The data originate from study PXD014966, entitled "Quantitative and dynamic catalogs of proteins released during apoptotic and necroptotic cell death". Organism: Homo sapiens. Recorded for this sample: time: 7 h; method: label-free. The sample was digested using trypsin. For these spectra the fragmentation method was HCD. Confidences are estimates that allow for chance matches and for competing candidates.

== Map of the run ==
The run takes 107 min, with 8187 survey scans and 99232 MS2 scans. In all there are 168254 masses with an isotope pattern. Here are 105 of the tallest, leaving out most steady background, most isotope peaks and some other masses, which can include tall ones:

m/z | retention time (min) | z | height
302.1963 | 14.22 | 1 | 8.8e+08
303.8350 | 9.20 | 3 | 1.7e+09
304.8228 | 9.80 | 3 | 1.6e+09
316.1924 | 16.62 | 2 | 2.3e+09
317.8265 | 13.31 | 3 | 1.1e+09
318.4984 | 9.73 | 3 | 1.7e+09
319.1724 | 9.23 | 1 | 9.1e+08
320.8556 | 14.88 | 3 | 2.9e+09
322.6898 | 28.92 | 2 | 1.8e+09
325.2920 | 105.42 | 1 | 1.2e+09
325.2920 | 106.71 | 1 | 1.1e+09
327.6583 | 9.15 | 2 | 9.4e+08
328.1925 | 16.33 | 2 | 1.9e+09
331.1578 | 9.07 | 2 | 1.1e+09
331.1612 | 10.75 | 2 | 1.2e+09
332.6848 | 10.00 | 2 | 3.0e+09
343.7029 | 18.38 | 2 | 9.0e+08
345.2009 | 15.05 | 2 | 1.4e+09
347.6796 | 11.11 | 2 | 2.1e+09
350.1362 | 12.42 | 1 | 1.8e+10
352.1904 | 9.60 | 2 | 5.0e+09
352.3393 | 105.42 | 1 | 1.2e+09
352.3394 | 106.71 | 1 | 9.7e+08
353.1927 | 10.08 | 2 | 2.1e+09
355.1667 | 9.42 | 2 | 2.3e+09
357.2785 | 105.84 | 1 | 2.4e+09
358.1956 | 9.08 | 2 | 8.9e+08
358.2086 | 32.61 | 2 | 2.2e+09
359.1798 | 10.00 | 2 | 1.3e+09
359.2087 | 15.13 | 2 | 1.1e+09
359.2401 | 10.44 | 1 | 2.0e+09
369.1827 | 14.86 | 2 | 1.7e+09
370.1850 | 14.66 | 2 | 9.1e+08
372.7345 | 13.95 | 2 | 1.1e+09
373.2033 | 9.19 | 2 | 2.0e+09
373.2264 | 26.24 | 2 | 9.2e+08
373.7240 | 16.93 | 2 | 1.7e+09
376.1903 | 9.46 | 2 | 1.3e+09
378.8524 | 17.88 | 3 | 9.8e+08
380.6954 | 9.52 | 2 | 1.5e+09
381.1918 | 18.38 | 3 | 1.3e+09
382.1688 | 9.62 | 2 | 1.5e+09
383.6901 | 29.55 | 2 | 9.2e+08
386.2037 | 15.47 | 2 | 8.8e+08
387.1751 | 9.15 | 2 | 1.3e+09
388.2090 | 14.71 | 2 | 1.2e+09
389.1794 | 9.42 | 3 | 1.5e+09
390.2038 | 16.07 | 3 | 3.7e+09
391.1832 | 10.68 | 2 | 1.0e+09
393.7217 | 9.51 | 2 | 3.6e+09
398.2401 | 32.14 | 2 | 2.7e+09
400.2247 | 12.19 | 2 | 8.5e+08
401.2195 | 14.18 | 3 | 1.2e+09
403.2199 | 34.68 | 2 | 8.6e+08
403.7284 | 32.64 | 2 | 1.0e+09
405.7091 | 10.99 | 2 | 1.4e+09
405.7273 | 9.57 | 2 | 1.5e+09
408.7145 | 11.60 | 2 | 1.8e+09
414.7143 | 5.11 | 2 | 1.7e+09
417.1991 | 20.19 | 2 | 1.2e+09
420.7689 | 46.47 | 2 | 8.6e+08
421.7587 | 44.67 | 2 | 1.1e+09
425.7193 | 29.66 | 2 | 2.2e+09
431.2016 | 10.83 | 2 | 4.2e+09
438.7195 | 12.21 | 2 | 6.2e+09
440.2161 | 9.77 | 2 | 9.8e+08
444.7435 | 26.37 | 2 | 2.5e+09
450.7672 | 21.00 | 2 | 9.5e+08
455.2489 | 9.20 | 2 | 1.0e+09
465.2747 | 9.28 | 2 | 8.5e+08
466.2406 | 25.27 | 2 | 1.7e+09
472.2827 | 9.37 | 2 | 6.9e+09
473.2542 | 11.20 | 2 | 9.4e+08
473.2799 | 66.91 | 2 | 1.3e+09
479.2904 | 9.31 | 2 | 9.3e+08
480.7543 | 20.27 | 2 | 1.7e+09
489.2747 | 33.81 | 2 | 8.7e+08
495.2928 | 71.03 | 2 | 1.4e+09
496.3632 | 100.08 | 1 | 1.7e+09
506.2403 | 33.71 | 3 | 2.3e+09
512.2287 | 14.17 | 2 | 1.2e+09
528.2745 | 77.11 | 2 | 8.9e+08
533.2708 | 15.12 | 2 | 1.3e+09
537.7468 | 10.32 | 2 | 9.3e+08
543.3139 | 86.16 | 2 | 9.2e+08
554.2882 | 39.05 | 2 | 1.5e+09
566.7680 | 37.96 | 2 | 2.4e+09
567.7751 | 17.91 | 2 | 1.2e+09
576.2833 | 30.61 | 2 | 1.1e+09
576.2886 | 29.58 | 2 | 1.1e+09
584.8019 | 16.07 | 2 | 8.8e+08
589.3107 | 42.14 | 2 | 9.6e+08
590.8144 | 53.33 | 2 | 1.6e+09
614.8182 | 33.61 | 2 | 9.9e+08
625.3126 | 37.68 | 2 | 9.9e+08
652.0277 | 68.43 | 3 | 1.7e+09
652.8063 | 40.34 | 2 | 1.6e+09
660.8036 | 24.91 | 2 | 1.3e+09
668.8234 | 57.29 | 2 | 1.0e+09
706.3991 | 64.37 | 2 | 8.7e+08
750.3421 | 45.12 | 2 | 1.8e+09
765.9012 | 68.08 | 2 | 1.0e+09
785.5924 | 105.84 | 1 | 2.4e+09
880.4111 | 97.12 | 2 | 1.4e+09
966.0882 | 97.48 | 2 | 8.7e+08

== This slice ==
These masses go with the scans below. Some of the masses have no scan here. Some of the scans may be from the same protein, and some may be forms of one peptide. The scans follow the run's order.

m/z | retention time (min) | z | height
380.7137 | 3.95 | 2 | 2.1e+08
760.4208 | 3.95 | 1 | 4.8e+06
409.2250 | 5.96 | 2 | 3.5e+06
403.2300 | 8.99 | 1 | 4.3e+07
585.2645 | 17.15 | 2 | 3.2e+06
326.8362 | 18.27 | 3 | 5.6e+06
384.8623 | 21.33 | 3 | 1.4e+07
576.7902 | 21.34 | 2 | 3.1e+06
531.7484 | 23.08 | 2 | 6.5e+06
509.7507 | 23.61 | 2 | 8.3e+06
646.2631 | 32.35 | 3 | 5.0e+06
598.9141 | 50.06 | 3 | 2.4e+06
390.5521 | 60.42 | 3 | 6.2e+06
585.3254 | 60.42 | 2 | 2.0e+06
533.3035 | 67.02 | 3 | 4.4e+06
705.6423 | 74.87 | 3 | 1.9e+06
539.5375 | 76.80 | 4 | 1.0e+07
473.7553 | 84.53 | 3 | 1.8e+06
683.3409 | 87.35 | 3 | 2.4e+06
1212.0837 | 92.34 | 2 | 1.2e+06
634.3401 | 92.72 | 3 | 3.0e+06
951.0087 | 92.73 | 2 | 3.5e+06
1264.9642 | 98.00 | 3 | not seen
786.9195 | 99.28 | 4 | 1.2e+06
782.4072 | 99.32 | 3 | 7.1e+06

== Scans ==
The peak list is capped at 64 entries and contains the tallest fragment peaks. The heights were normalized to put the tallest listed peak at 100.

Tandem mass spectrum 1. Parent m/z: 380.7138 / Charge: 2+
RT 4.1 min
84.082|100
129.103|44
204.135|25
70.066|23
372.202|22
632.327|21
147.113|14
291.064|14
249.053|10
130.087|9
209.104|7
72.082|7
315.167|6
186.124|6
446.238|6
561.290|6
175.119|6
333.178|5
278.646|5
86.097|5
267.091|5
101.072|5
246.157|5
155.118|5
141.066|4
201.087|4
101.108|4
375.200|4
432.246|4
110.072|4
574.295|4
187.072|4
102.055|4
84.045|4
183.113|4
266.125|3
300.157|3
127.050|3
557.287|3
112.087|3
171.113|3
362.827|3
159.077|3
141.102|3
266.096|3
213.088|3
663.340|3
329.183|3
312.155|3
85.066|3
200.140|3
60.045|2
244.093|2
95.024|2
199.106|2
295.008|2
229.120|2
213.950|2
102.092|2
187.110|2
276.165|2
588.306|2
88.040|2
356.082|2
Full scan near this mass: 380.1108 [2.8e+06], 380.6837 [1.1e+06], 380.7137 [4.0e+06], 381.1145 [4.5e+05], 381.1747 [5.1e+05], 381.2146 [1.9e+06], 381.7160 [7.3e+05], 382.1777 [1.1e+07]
Leading candidate: KAEVEGK
Estimated probability: 99%
Identified fragments: 84.082 = imm K-17 | 129.103 = y1-18 | 204.135 = y2 | 372.202 = precursor-17(2+) | 632.327 = y6 | 147.113 = y1 | 130.087 = y1-17 | 72.082 = imm V | 315.167 = y3-18 | 186.124 = y2-18 | 561.290 = y5 | 333.178 = y3 | 101.108 = a1 | 432.246 = y4 | 102.055 = imm E | 84.045 = imm E-18 | 183.113 = b2-17 | 300.157 = internal-AEV | 329.183 = b3 | 312.155 = b3-17 | 200.140 = b2 | 187.110 = y2-17

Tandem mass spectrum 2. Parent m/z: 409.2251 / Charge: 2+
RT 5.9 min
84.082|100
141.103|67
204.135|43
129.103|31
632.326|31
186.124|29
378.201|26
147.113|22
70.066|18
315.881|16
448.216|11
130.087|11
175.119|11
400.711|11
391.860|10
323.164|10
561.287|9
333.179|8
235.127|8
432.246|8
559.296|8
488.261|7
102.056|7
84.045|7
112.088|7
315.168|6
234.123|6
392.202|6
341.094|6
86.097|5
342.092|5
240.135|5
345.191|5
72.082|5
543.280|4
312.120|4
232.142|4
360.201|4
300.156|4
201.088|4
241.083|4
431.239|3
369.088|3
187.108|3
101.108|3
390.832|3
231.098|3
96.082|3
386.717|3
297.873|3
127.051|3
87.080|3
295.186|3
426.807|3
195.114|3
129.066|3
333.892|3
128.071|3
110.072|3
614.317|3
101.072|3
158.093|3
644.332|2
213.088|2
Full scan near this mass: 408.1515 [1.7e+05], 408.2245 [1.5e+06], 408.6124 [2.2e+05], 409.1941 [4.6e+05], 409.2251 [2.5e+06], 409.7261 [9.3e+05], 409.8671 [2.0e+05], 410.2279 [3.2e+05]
Against scan 1, the neutral mass is about 57.02 Da heavier. Recurring here: that scan's y1, y2, y3, y4, y5 and y6.
Leading candidate: [Carbamidomethyl]-KAEVEGK
Estimated probability: 80%
Other candidates: K[Carbamidomethyl]AEVEGK 10%
The fragments leave the site open.
Identified fragments under the best match: 84.082 = imm K-17 | 204.135 = y2 | 129.103 = y1-18 | 632.326 = y6 | 186.124 = b1 | 147.113 = y1 | 130.087 = y1-17 | 400.711 = precursor-17(2+) | 561.287 = y5 | 333.179 = y3 | 432.246 = y4 | 102.056 = imm E | 84.045 = imm E-18 | 315.168 = y3-18 | 240.135 = b2-17 | 72.082 = imm V | 543.280 = y5-18 | 300.156 = internal-AEV | 187.108 = y2-17 | 101.108 = imm K | 614.317 = b5

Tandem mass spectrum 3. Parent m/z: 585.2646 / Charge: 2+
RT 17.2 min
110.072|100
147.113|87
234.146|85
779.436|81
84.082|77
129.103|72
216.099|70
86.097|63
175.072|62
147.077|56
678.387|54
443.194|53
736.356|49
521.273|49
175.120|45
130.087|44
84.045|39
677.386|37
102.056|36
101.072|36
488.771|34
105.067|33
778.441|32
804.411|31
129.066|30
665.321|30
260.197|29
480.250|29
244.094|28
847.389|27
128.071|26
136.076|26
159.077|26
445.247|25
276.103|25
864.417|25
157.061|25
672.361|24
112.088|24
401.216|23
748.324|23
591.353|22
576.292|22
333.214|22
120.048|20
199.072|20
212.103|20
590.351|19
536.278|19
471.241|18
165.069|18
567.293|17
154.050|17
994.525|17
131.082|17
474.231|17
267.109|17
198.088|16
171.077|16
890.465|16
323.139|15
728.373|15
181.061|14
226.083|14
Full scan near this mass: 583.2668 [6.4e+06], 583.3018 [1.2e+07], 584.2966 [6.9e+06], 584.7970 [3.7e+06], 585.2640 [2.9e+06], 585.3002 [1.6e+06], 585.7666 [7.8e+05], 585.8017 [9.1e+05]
Leading candidate: ASM[Oxidation]QAEM[Oxidation]ELK
Estimated probability: 99%
Identified fragments: 147.113 = y1 | 84.082 = imm K-17 | 129.103 = y1-18 | 86.097 = imm L/I | 736.356 = y6 | 130.087 = y1-17 | 84.045 = imm E-18 | 102.056 = imm E | 101.072 = imm Q | 665.321 = y5 | 260.197 = y2 | 847.389 = y7-17 | 159.077 = b2 | 864.417 = y7 | 672.361 = y6-64 | 536.278 = y4 | 131.082 = a2

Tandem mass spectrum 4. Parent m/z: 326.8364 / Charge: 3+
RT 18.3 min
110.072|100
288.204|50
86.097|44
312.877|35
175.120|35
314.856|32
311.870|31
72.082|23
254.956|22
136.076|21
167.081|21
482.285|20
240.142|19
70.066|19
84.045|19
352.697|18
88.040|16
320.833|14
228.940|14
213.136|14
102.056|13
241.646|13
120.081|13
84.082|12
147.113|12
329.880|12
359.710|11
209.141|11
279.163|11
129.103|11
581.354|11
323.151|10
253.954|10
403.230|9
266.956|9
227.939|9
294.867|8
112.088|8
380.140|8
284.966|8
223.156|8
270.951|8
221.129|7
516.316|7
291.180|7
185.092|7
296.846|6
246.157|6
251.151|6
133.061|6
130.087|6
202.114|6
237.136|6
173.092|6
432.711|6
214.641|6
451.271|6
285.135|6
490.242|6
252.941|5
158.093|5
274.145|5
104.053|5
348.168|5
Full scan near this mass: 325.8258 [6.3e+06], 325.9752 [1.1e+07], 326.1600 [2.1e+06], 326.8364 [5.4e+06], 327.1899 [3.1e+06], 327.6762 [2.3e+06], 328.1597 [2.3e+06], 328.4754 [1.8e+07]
Leading candidate: EMHVGHLR
Estimated probability: 99%
Identified fragments: 110.072 = imm H | 288.204 = y2 | 86.097 = imm L/I | 175.120 = y1 | 72.082 = imm V | 482.285 = y4 | 240.142 = y6(3+) | 84.045 = imm E-18 | 320.833 = precursor-18(3+) | 213.136 = y3(2+) | 102.056 = a1 | 241.646 = y4(2+) | 359.710 = y6(2+) | 209.141 = internal-HV-28 | 581.354 = y5 | 112.088 = imm R-17 | 380.140 = b3-18 | 223.156 = internal-HL-28 | 291.180 = y5(2+) | 251.151 = internal-HL | 237.136 = internal-HV | 158.093 = y1-17 | 104.053 = imm M

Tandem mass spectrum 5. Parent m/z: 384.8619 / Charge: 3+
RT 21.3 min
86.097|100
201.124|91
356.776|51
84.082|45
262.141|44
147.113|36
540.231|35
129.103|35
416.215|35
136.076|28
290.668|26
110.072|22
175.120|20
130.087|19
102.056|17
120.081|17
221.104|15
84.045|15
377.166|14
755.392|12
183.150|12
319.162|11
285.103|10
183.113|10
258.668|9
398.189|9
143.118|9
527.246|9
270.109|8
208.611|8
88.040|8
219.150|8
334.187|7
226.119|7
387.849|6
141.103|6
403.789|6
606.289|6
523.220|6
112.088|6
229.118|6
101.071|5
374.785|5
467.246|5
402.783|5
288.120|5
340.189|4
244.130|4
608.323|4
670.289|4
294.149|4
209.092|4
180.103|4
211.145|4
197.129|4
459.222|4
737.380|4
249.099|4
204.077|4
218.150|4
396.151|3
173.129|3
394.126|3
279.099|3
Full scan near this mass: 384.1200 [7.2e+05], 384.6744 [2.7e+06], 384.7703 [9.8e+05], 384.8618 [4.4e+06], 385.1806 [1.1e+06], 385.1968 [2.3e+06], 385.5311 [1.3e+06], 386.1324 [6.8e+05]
Leading candidate: LM[Oxidation]HPIEPGDK
Estimated probability: 99%
Identified fragments: 86.097 = imm L/I | 84.082 = imm K-17 | 262.141 = y2 | 147.113 = y1 | 129.103 = y1-18 | 416.215 = y4 | 110.072 = imm H | 130.087 = y1-17 | 102.056 = imm E | 84.045 = imm E-18 | 755.392 = y7 | 319.162 = y3 | 398.189 = b3 | 527.246 = y5-18 | 270.109 = internal-PGD | 208.611 = y4(2+) | 88.040 = imm D | 334.187 = b3-64 | 340.189 = internal-PIE | 244.130 = y2-18 | 608.323 = b5 | 197.129 = b2-64

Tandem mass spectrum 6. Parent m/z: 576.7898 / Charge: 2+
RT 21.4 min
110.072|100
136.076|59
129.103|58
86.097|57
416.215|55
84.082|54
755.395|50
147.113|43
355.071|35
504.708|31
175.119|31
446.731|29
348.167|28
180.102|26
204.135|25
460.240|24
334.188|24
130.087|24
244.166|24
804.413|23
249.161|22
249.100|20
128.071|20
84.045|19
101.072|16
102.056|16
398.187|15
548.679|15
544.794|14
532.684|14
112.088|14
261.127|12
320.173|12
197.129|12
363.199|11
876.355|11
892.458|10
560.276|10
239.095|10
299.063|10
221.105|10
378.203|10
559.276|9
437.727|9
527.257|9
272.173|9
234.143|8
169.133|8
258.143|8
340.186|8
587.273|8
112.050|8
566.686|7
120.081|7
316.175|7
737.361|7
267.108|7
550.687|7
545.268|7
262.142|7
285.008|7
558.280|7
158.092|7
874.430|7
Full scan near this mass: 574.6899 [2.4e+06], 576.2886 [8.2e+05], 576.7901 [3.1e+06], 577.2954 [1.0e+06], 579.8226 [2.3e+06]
Same neutral mass as scan 5, at another charge and at about the same time. The peaks in common include that scan's b3, y1, y2, y4 and y7.
Leading candidate: LM[Oxidation]HPIEPGDK
Estimated probability: 99%
Identified fragments: 110.072 = imm H | 129.103 = y1-18 | 86.097 = imm L/I | 416.215 = y4 | 84.082 = imm K-17 | 755.395 = y7 | 147.113 = y1 | 446.731 = y8(2+) | 334.188 = b3-64 | 130.087 = y1-17 | 84.045 = imm E-18 | 102.056 = imm E | 398.187 = b3 | 544.794 = precursor-64(2+) | 261.127 = b2 | 197.129 = b2-64 | 892.458 = y8 | 378.203 = y7(2+) | 437.727 = y8-18(2+) | 340.186 = internal-PIE | 737.361 = b6 | 262.142 = y2

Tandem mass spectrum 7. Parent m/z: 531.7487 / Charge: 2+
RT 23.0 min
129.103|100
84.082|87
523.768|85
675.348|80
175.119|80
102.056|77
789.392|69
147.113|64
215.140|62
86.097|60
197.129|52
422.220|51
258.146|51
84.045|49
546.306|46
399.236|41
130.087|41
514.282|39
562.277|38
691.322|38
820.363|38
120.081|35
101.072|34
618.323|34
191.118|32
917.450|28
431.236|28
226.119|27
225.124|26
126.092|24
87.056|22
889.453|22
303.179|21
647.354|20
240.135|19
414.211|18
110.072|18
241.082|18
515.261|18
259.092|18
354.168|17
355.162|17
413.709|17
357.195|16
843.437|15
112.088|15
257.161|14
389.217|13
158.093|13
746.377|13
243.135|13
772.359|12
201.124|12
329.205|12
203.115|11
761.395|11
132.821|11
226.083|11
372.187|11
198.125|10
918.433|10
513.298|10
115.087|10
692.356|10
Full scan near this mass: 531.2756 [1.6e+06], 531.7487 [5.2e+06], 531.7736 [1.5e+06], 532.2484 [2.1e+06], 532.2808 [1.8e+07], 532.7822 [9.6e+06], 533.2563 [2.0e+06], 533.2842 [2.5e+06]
Leading candidate: ELEEMQQR
Estimated probability: 99%
Identified fragments: 175.119 = y1 | 102.056 = a1 | 215.140 = a2 | 86.097 = imm L/I | 84.045 = imm E-18 | 562.277 = y4 | 691.322 = y5 | 820.363 = y6 | 101.072 = imm Q | 431.236 = y3 | 225.124 = b2-18 | 303.179 = y2 | 414.211 = y3-17 | 354.168 = b3-18 | 112.088 = imm R-17 | 158.093 = y1-17 | 243.135 = b2

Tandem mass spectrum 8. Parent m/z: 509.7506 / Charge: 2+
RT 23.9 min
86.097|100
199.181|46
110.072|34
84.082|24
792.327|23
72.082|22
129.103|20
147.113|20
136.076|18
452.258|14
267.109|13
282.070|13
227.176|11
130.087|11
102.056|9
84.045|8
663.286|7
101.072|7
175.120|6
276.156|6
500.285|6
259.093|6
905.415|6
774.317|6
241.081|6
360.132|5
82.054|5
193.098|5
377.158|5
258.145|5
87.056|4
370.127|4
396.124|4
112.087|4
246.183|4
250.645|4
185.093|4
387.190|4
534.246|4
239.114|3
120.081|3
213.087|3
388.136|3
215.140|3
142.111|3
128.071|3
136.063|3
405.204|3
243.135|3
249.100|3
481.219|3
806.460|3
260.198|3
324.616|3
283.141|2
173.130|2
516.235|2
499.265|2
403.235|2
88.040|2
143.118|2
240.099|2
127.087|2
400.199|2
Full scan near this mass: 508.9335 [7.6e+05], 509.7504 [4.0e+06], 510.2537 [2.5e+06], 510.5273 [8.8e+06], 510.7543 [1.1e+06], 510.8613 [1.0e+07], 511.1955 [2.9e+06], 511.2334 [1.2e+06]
Leading candidate: LLEEEEEK
Estimated probability: 65%
Other candidates: LIEEEEEK 35%
Mass alone cannot separate the I and L versions.
Identified fragments under the best match: 86.097 = imm L/I | 199.181 = a2 | 84.082 = imm K-17 | 792.327 = y6 | 129.103 = y1-18 | 147.113 = y1 | 227.176 = b2 | 130.087 = y1-17 | 102.056 = imm E | 84.045 = imm E-18 | 663.286 = y5 | 276.156 = y2 | 259.093 = internal-EE | 905.415 = y7 | 774.317 = y6-18 | 241.081 = internal-EE-18 | 258.145 = y2-18 | 370.127 = internal-EEE-18 | 387.190 = y3-18 | 534.246 = y4 | 388.136 = internal-EEE | 215.140 = internal-LE-28 | 243.135 = internal-LE | 516.235 = y4-18

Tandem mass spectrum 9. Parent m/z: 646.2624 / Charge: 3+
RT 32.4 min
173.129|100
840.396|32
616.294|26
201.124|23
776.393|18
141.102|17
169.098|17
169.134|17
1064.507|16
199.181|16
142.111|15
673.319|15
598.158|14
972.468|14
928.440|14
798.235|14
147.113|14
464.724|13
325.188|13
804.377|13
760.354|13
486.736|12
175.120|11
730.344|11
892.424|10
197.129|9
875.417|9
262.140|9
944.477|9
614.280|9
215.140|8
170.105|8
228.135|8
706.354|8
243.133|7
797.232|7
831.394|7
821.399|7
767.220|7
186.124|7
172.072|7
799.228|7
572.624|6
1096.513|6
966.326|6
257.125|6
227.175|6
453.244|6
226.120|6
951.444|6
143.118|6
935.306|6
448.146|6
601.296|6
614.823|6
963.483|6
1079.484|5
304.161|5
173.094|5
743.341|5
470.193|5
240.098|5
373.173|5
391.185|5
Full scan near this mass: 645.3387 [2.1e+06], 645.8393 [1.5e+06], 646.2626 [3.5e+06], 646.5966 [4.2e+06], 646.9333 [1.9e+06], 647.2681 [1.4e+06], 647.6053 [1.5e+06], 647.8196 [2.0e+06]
Leading candidate: SLNGGDEAPAPASTPQEDK with an iron(III) ion in place of three protons (+52.911 Da) (unlocalised)
Estimated probability: 90%
Identified fragments: 173.129 = a2 | 616.294 = y5 | 201.124 = b2 | 972.468 = y9 | 147.113 = y1 | 804.377 = y7 | 486.736 = y9(2+) | 875.417 = y8 | 262.140 = y2 | 797.232 = b8 | 470.193 = internal-PQED | 373.173 = y3-18 | 391.185 = y3

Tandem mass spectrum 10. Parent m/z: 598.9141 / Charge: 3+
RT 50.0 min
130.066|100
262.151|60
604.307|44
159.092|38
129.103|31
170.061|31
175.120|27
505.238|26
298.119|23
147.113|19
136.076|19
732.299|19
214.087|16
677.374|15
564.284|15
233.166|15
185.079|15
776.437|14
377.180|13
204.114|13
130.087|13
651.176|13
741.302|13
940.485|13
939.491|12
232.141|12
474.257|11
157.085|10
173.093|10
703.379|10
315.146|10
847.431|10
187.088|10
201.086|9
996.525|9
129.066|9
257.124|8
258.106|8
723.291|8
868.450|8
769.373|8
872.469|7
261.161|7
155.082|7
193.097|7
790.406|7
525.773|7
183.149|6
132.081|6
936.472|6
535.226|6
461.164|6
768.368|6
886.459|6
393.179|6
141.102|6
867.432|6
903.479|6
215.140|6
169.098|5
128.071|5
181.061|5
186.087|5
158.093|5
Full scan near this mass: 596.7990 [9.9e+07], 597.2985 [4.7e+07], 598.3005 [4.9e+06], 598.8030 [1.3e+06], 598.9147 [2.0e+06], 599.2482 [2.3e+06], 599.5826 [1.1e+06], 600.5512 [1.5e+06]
Leading candidate: WQPGEEPAGSVVQDSR with an iron(III) ion in place of three protons (+52.911 Da) (unlocalised)
Estimated probability: 90%
Identified fragments: 262.151 = y2 | 604.307 = y5 | 159.092 = imm W | 175.120 = y1 | 505.238 = y4 | 298.119 = b2-17 | 377.180 = y3 | 651.176 = b5 | 703.379 = y6 | 315.146 = b2 | 847.431 = y8 | 790.406 = y7 | 158.093 = y1-17

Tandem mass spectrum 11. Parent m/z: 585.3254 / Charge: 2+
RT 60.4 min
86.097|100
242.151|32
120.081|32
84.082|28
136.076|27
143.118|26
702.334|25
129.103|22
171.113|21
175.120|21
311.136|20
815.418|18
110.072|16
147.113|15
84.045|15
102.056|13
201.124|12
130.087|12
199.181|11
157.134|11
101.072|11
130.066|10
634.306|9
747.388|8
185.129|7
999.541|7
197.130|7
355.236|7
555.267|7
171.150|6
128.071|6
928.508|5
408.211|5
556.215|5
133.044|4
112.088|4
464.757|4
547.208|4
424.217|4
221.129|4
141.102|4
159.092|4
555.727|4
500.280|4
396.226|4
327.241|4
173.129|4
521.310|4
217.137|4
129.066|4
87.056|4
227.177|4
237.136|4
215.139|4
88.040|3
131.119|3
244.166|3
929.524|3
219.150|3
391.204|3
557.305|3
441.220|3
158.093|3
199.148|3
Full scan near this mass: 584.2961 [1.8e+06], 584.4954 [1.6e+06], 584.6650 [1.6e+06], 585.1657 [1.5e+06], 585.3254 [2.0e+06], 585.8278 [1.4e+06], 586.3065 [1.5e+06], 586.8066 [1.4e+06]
Leading candidate: GIALIFNHER
Estimated probability: 99%
Identified fragments: 86.097 = imm L/I | 242.151 = b3 | 120.081 = imm F | 143.118 = a2 | 702.334 = y5 | 171.113 = b2 | 175.120 = y1 | 815.418 = y6 | 110.072 = imm H | 84.045 = imm E-18 | 102.056 = imm E | 199.181 = internal-LI-28 | 157.134 = internal-IA-28 | 185.129 = internal-IA | 999.541 = y8 | 355.236 = b4 | 555.267 = y4 | 928.508 = y7 | 408.211 = y6(2+) | 112.088 = imm R-17 | 464.757 = y7(2+) | 327.241 = a4 | 87.056 = imm N | 227.177 = internal-LI | 441.220 = y3 | 158.093 = y1-17

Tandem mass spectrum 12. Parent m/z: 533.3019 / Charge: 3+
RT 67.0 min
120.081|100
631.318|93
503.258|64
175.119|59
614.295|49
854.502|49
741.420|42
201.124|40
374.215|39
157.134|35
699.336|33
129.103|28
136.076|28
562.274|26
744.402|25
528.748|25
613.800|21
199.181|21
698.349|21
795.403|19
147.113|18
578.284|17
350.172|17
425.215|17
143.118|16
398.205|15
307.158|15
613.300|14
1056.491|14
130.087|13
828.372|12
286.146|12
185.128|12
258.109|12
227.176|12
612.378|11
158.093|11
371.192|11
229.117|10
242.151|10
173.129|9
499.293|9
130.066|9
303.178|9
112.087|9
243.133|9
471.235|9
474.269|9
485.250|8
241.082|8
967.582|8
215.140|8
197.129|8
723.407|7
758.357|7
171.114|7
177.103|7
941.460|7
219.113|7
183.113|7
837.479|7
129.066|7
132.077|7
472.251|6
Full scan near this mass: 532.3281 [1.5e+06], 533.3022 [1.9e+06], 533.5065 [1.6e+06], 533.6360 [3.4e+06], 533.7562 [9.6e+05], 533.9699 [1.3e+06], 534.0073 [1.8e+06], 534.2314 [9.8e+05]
Leading candidate: KLQELELLQEAQR
Estimated probability: 99%
Identified fragments: 631.318 = y5 | 503.258 = y4 | 175.119 = y1 | 614.295 = y5-17 | 854.502 = b7 | 741.420 = b6 | 374.215 = y3 | 744.402 = y6 | 307.158 = y5-18(2+) | 613.300 = y5-18 | 258.109 = internal-QE | 612.378 = b5 | 158.093 = y1-17 | 371.192 = internal-LQE | 242.151 = internal-LQ | 499.293 = b4 | 303.178 = y2 | 112.087 = imm R-17 | 243.133 = internal-EL | 485.250 = y4-18 | 967.582 = b8 | 215.140 = internal-EL-28 | 723.407 = b6-18 | 837.479 = b7-17
Apparently also in the isolation window: LLNC[Carbamidomethyl]QEFAVDLEHHSYR (4+, m/z 533.51): 227.176 = b2 | 425.215 = y3 | 562.274 = y4 | 699.336 = y5 | 758.357 = b6 | 828.372 = y6 | 941.460 = y7 | 1056.491 = y8

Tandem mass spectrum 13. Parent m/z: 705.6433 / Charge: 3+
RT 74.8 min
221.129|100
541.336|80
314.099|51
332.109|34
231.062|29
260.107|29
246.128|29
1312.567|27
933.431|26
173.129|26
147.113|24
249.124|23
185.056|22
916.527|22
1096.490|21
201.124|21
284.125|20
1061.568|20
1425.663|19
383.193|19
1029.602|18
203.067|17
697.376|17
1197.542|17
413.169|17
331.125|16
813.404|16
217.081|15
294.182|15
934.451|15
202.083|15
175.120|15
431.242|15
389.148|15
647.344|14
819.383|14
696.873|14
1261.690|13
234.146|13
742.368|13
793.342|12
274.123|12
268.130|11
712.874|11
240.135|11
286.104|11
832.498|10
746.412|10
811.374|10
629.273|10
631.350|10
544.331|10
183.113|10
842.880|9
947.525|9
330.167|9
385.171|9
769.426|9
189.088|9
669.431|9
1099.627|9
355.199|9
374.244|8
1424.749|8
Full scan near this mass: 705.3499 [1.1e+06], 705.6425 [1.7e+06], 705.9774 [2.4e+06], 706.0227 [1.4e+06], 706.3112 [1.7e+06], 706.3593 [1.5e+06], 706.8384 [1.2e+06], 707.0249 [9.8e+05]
Leading candidate: DDTVVC[Carbamidomethyl]LDTYNC[Carbamidomethyl]DLHFK
Estimated probability: 99%
Identified fragments: 314.099 = b3-18 | 332.109 = b3 | 231.062 = b2 | 1312.567 = y10 | 933.431 = y7 | 147.113 = y1 | 1096.490 = y8 | 1425.663 = y11 | 203.067 = a2 | 1197.542 = y9 | 413.169 = b4-18 | 294.182 = y2 | 431.242 = y3 | 389.148 = internal-C[Carbamidomethyl]LD | 819.383 = y6 | 793.342 = y12(2+) | 544.331 = y4 | 842.880 = y13(2+) | 330.167 = internal-LDT

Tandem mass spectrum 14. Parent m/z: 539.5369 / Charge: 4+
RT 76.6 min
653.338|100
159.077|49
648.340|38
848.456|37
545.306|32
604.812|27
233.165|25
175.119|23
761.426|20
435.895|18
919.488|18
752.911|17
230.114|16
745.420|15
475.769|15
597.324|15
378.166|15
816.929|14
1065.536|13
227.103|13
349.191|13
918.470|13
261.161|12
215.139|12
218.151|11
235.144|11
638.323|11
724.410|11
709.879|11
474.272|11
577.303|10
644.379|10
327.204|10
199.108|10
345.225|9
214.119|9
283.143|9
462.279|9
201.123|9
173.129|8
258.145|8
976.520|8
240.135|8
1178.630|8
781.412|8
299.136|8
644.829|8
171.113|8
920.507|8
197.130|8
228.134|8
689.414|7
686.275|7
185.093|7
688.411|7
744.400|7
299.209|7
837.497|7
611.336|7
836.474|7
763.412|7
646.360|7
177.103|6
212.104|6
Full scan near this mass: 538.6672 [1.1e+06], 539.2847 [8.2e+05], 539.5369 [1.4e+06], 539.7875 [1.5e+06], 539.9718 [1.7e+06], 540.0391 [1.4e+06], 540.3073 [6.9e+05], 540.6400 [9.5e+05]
Leading candidate: FIYVDVLPEEAVGHARPSR
Estimated probability: 90%
Identified fragments: 653.338 = y12(2+) | 604.812 = y11(2+) | 233.165 = a2 | 175.119 = y1 | 435.895 = y12(3+) | 475.769 = y9(2+) | 378.166 = internal-YVD | 816.929 = y15(2+) | 261.161 = b2 | 638.323 = b5 | 709.879 = y13(2+) | 644.829 = y12-17(2+) | 228.134 = internal-AVG

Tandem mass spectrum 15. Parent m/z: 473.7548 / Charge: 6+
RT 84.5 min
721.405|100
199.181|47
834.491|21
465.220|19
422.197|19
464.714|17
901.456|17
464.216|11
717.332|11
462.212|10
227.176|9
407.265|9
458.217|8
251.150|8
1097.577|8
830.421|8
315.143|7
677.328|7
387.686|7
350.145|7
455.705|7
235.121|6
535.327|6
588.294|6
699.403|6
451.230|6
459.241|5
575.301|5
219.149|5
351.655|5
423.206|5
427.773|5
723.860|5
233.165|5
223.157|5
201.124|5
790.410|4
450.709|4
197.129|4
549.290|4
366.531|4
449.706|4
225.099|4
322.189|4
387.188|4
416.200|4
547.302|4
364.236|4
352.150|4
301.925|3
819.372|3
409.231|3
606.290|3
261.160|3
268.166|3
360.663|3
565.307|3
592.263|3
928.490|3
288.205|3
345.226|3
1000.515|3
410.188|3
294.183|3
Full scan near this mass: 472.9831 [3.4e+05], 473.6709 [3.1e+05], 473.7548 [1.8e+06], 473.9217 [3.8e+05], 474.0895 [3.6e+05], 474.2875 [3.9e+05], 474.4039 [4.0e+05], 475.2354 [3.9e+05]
Leading candidate: VLSHNLYTVLHIPHDPVALEEHFR as its M+1 isotope
Estimated probability: 90%
Identified fragments: 901.456 = y7 | 717.332 = y5 | 1097.577 = y9 | 830.421 = y6 | 588.294 = y4 | 451.230 = y7(2+) | 459.241 = y3 | 723.860 = y12(2+) | 549.290 = y9(2+) | 366.531 = y9(3+) | 322.189 = y2 | 928.490 = b8 | 1000.515 = y8

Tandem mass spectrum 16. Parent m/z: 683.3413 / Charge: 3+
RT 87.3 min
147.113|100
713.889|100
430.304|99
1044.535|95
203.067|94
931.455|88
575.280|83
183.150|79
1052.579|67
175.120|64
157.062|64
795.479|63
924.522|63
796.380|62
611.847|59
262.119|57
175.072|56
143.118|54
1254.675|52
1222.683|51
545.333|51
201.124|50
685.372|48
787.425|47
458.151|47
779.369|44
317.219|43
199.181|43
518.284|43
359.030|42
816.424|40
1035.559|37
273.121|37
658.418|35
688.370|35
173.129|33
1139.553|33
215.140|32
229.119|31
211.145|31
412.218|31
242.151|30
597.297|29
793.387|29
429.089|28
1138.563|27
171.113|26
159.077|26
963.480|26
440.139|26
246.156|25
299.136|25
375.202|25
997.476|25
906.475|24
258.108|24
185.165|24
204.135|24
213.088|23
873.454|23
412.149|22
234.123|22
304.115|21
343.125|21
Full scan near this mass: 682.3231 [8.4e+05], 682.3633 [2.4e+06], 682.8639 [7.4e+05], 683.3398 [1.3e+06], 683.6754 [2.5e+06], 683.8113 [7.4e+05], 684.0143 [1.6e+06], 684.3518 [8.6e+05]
Leading candidate: SDTGNFGFGIQEHIDLGIK
Estimated probability: 99%
Identified fragments: 147.113 = y1 | 713.889 = y13(2+) | 430.304 = y4 | 203.067 = b2 | 1052.579 = y9 | 795.479 = y7 | 924.522 = y8 | 611.847 = y11(2+) | 262.119 = internal-NF | 175.072 = a2 | 143.118 = internal-GI-28 | 1222.683 = y11 | 545.333 = y5 | 201.124 = internal-ID-28 | 685.372 = y12(2+) | 787.425 = y14(2+) | 458.151 = b5-17 | 317.219 = y3 | 518.284 = y9-17(2+) | 1035.559 = y9-17 | 273.121 = internal-TGN | 658.418 = y6 | 229.119 = internal-ID | 242.151 = internal-IQ | 171.113 = internal-GI | 159.077 = internal-TG | 375.202 = internal-GFGI | 258.108 = internal-QE | 234.123 = internal-NF-28 | 304.115 = b3 | 343.125 = b4-18

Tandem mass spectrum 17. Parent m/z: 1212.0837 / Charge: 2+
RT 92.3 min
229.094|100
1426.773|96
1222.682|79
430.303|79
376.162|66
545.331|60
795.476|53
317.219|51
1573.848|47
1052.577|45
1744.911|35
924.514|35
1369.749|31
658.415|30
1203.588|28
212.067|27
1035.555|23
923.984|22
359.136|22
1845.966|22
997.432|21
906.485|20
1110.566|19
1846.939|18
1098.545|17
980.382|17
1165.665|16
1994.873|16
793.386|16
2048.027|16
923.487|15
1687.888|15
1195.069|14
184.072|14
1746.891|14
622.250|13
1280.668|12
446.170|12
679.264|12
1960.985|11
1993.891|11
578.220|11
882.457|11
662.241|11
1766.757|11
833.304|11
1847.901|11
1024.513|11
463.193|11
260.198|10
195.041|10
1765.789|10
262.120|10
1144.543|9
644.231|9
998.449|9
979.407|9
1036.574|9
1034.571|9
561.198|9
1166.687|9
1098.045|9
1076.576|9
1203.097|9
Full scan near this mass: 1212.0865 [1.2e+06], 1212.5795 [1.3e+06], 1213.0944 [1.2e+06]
Relative to scan 16, the neutral mass is about 375.15 Da heavier. Shared peaks include scan 16's y3, y4, y5, y6, y7, y8, y9 and y11. Shifted by that mass: that scan's b2 to 578.220 (b5 here), b3 to 679.264 (b6 here).
Leading candidate: NNFSDTGNFGFGIQEHIDLGIK
Estimated probability: 99%
Identified fragments: 229.094 = b2 | 1426.773 = y13 | 1222.682 = y11 | 430.303 = y4 | 376.162 = b3 | 545.331 = y5 | 795.476 = y7 | 317.219 = y3 | 1573.848 = y14 | 1052.577 = y9 | 1744.911 = y16 | 924.514 = y8 | 1369.749 = y12 | 658.415 = y6 | 1203.588 = precursor-17(2+) | 212.067 = b2-17 | 1035.555 = y9-17 | 923.984 = y17(2+) iso1 | 359.136 = b3-17 | 1845.966 = y17 | 997.432 = b18(2+) | 1098.545 = y20(2+) iso1 | 980.382 = b9-17 | 1165.665 = y10 | 2048.027 = y19 | 923.487 = y17(2+) | 1687.888 = y15 | 446.170 = b4-17 | 679.264 = b6 | 1960.985 = y18 | 1993.891 = b18 | 578.220 = b5 | 662.241 = b6-17 | 833.304 = b8-17 | 1024.513 = y19(2+) | 463.193 = b4 | 260.198 = y2 | 262.120 = internal-NF | 1034.571 = y9-18 | 561.198 = b5-17 | 1098.045 = y20(2+) | 1203.097 = precursor-18(2+)

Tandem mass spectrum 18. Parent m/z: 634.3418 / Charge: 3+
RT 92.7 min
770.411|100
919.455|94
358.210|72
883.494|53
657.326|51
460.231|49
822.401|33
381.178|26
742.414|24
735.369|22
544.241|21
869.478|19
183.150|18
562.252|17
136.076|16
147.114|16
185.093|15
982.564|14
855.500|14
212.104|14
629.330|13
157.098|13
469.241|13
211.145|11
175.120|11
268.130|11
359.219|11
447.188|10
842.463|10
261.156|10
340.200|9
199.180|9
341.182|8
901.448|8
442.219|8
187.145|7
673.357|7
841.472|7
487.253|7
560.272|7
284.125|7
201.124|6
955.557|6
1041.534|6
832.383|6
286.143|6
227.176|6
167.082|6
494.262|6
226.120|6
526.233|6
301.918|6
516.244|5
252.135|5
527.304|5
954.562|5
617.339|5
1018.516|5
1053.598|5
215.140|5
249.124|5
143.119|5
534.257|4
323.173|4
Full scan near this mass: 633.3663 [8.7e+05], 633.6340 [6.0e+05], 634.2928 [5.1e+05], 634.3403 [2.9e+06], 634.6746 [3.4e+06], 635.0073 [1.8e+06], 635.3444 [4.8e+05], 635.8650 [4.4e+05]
Leading candidate: LPPGEYILVPSTFEPNK
Estimated probability: 99%
Identified fragments: 770.411 = b7 | 919.455 = y8 | 358.210 = y3 | 883.494 = b8 | 657.326 = b6 | 460.231 = y8(2+) | 822.401 = y7 | 381.178 = internal-PPGE | 742.414 = a7 | 735.369 = y6 | 544.241 = internal-PPGEY | 183.150 = a2 | 562.252 = internal-PSTFE | 136.076 = imm Y | 147.114 = y1 | 185.093 = internal-PS | 982.564 = b9 | 855.500 = a8 | 212.104 = internal-PN | 629.330 = a6 | 157.098 = internal-PS-28 | 469.241 = y4-18 | 211.145 = b2 | 268.130 = internal-PST-18 | 447.188 = internal-PGEY | 261.156 = y2 | 340.200 = y3-18 | 199.180 = internal-IL-28 | 341.182 = y3-17 | 901.448 = y8-18 | 673.357 = internal-PGEYIL | 487.253 = y4 | 560.272 = internal-PGEYI | 284.125 = internal-PGE | 286.143 = internal-PST | 227.176 = internal-IL | 167.082 = internal-PS-18 | 494.262 = b5 | 252.135 = internal-PPG | 1018.516 = y9 | 249.124 = internal-TF

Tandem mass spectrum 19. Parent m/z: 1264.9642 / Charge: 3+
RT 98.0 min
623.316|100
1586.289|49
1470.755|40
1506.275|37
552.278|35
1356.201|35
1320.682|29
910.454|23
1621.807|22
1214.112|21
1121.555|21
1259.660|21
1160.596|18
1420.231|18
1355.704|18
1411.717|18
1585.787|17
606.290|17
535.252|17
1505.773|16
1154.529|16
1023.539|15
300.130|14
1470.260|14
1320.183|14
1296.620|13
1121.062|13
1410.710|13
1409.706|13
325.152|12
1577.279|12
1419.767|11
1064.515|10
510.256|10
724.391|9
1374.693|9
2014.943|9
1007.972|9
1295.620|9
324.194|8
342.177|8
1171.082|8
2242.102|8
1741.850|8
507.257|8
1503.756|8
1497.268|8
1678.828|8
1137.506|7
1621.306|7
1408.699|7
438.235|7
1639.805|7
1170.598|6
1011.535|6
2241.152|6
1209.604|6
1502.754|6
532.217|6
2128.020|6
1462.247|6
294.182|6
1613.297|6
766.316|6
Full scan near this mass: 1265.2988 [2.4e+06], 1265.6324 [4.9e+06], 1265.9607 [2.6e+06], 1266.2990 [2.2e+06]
Leading candidate: [Gln->pyro-Glu]-QVINNAC[Carbamidomethyl]ATQAIVSVLLNC[Carbamidomethyl]THQDVHLGETLSEFK
Estimated probability: 99%
Identified fragments: 623.316 = b6 | 1586.289 = b29(2+) iso1 | 1470.755 = y26(2+) iso1 | 1506.275 = y27(2+) iso1 | 552.278 = b5 | 1356.201 = y24(2+) iso1 | 1320.682 = y23(2+) iso1 | 910.454 = y8 | 1621.807 = y14-18 | 1214.112 = y21(2+) | 1121.555 = y19(2+) iso1 | 1259.660 = y11 | 1160.596 = y10 | 1355.704 = y24(2+) | 1585.787 = b29(2+) | 606.290 = b6-17 | 535.252 = b5-17 | 1505.773 = y27(2+) | 1154.529 = b11 | 1023.539 = y9 | 300.130 = internal-NNA | 1470.260 = y26(2+) | 1320.183 = y23(2+) | 1121.062 = y19(2+) | 1410.710 = y25-18(2+) | 1577.279 = b29-17(2+) | 1064.515 = y18(2+) | 510.256 = y4 | 724.391 = y6 | 1374.693 = y12 | 2014.943 = y17 | 1007.972 = y17(2+) | 324.194 = b3 | 342.177 = internal-INN | 1741.850 = b32-17(2+) | 1503.756 = y13 iso1 | 1497.268 = y27-17(2+) | 1137.506 = b11-17 | 1621.306 = y29(2+) | 438.235 = b4 | 1639.805 = y14 | 1170.598 = y20(2+) | 1502.754 = y13 | 2128.020 = y18 | 294.182 = y2 | 766.316 = b7-17

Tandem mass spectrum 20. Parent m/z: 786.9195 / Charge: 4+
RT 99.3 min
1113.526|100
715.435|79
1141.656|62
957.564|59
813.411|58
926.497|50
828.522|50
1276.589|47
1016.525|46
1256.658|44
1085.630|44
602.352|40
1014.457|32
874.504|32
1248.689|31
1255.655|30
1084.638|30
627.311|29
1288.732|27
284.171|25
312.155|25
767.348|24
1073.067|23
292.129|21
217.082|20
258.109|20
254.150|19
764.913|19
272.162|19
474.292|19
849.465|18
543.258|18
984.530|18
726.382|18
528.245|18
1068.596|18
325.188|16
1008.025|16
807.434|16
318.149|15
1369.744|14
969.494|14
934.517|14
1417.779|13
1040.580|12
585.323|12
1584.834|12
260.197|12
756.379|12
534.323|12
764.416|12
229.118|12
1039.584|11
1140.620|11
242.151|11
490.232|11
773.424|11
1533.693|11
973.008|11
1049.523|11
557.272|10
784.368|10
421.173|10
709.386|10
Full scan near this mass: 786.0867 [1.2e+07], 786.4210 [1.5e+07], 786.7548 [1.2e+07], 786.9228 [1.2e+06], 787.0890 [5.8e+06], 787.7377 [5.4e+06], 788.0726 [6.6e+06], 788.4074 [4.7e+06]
Leading candidate: C[Carbamidomethyl]LRGVGRDTLSMAIHEVYQELIQDVLK as its M+1 isotope
Estimated probability: 90%
Identified fragments: 715.435 = y6 | 957.564 = y8 | 828.522 = y7 | 1085.630 = y9 | 602.352 = y5 | 1248.689 = y10 | 474.292 = y4 | 1068.596 = y9-17 | 807.434 = y13(2+) | 585.323 = y5-17 | 260.197 = y2 | 421.173 = internal-YQE

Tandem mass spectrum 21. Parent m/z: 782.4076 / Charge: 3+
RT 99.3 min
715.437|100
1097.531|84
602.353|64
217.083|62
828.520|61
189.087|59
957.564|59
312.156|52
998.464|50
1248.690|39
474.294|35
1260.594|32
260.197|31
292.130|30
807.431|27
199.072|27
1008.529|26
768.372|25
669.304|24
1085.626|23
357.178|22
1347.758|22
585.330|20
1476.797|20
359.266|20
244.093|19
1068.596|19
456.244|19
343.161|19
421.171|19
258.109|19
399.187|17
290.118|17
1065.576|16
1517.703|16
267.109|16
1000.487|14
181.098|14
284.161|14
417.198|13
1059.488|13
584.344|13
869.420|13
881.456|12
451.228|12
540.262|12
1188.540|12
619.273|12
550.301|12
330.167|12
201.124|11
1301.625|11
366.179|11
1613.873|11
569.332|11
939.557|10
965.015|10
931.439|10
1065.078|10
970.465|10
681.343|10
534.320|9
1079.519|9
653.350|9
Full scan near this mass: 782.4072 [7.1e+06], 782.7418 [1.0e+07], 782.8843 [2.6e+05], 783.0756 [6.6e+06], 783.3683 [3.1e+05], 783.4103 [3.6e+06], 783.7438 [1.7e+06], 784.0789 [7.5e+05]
Leading candidate: DTLSMAIHEVYQELIQDVLK
Estimated probability: 99%
Identified fragments: 715.437 = y6 | 1097.531 = b10 | 602.353 = y5 | 217.083 = b2 | 828.520 = y7 | 189.087 = a2 | 957.564 = y8 | 312.156 = b3-18 | 998.464 = b9 | 1248.690 = y10 | 474.294 = y4 | 1260.594 = b11 | 260.197 = y2 | 292.130 = internal-YQ | 807.431 = y13(2+) | 199.072 = b2-18 | 1008.529 = y17(2+) | 1085.626 = y9 | 357.178 = internal-IQD | 1347.758 = y11 | 585.330 = y5-17 | 1476.797 = y12 | 359.266 = y3 | 244.093 = internal-QD | 1068.596 = y9-17 | 456.244 = internal-IQDV | 343.161 = internal-QDV | 421.171 = internal-YQE | 258.109 = internal-QE | 399.187 = b4-18 | 290.118 = internal-SMA | 1065.576 = y18(2+) iso1 | 1517.703 = b13 | 267.109 = internal-HE | 417.198 = b4 | 584.344 = y5-18 | 869.420 = b8 | 451.228 = internal-AIHE | 540.262 = b10-18(2+) | 619.273 = b6 | 330.167 = b3 | 201.124 = internal-LS | 366.179 = internal-HEV | 939.557 = y8-18 | 965.015 = y16(2+) | 1065.078 = y18(2+) | 970.465 = a9 | 1079.519 = b10-18

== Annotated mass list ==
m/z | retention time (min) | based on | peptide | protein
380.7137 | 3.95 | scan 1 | KAEVEGK | HNRNPU
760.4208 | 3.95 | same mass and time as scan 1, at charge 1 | KAEVEGK | HNRNPU
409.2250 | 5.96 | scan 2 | [Carbamidomethyl]-KAEVEGK (site uncertain) | HNRNPU
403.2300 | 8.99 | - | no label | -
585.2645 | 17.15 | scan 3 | ASM[Oxidation]QAEM[Oxidation]ELK | DEF6
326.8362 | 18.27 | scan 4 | EMHVGHLR | RARS1
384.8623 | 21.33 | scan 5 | LM[Oxidation]HPIEPGDK | DEF6
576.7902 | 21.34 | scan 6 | LM[Oxidation]HPIEPGDK | DEF6
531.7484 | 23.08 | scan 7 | ELEEMQQR | DEF6
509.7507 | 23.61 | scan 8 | LLEEEEEK (I or L uncertain) | DEF6 (or a close relative)
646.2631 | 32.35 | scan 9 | SLNGGDEAPAPASTPQEDK + an iron(III) ion in place of three protons (+52.911 Da) (site open) | DEF6
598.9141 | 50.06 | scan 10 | WQPGEEPAGSVVQDSR + an iron(III) ion in place of three protons (+52.911 Da) (site open) | UCHL5
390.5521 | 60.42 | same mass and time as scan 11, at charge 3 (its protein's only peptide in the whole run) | GIALIFNHER | CASP6 (rests on one peptide)
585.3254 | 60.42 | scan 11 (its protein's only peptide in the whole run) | GIALIFNHER | CASP6 (rests on one peptide)
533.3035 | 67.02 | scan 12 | KLQELELLQEAQR | DEF6
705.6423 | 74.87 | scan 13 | DDTVVC[Carbamidomethyl]LDTYNC[Carbamidomethyl]DLHFK | HNRNPU
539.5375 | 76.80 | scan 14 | FIYVDVLPEEAVGHARPSR | SASH3
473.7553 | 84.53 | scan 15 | VLSHNLYTVLHIPHDPVALEEHFR as its M+1 isotope | DEF6
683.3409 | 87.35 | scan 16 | SDTGNFGFGIQEHIDLGIK | RPL11
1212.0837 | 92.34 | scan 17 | NNFSDTGNFGFGIQEHIDLGIK | RPL11
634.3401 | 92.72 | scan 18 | LPPGEYILVPSTFEPNK | CAPN2
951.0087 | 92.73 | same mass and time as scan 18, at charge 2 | LPPGEYILVPSTFEPNK | CAPN2
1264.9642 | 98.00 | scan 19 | [Gln->pyro-Glu]-QVINNAC[Carbamidomethyl]ATQAIVSVLLNC[Carbamidomethyl]THQDVHLGETLSEFK | UCHL5
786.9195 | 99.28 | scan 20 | C[Carbamidomethyl]LRGVGRDTLSMAIHEVYQELIQDVLK as its M+1 isotope | DEF6
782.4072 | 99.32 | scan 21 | DTLSMAIHEVYQELIQDVLK | DEF6

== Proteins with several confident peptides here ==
- Scans 1, 2 and 13: 2 peptides of Heterogeneous nuclear ribonucleoprotein U (HNRNPU, Q00839). These scans cover residues 284-300 and 620-626 of its 825 residues.
- Scans 3, 5, 6, 7, 8, 9, 12, 15, 20 and 21: 9 peptides of Differentially expressed in FDCP 6 homolog (DEF6, Q9H4E7). These scans cover residues 33-56, 193-219, 360-372, 408-417, 430-437, 462-469, 550-559 and 606-624 of its 631 residues. 1 of the peptides could also come from a close relative.
- Scans 10 and 19: 2 peptides of Ubiquitin carboxyl-terminal hydrolase isozyme L5 (UCHL5, Q9Y5K5). These scans cover residues 58-73 and 82-115 of its 329 residues.
- Scans 16 and 17: 2 peptides of Large ribosomal subunit protein uL5 (RPL11, P62913). These scans cover residues 97-118 of its 178 residues.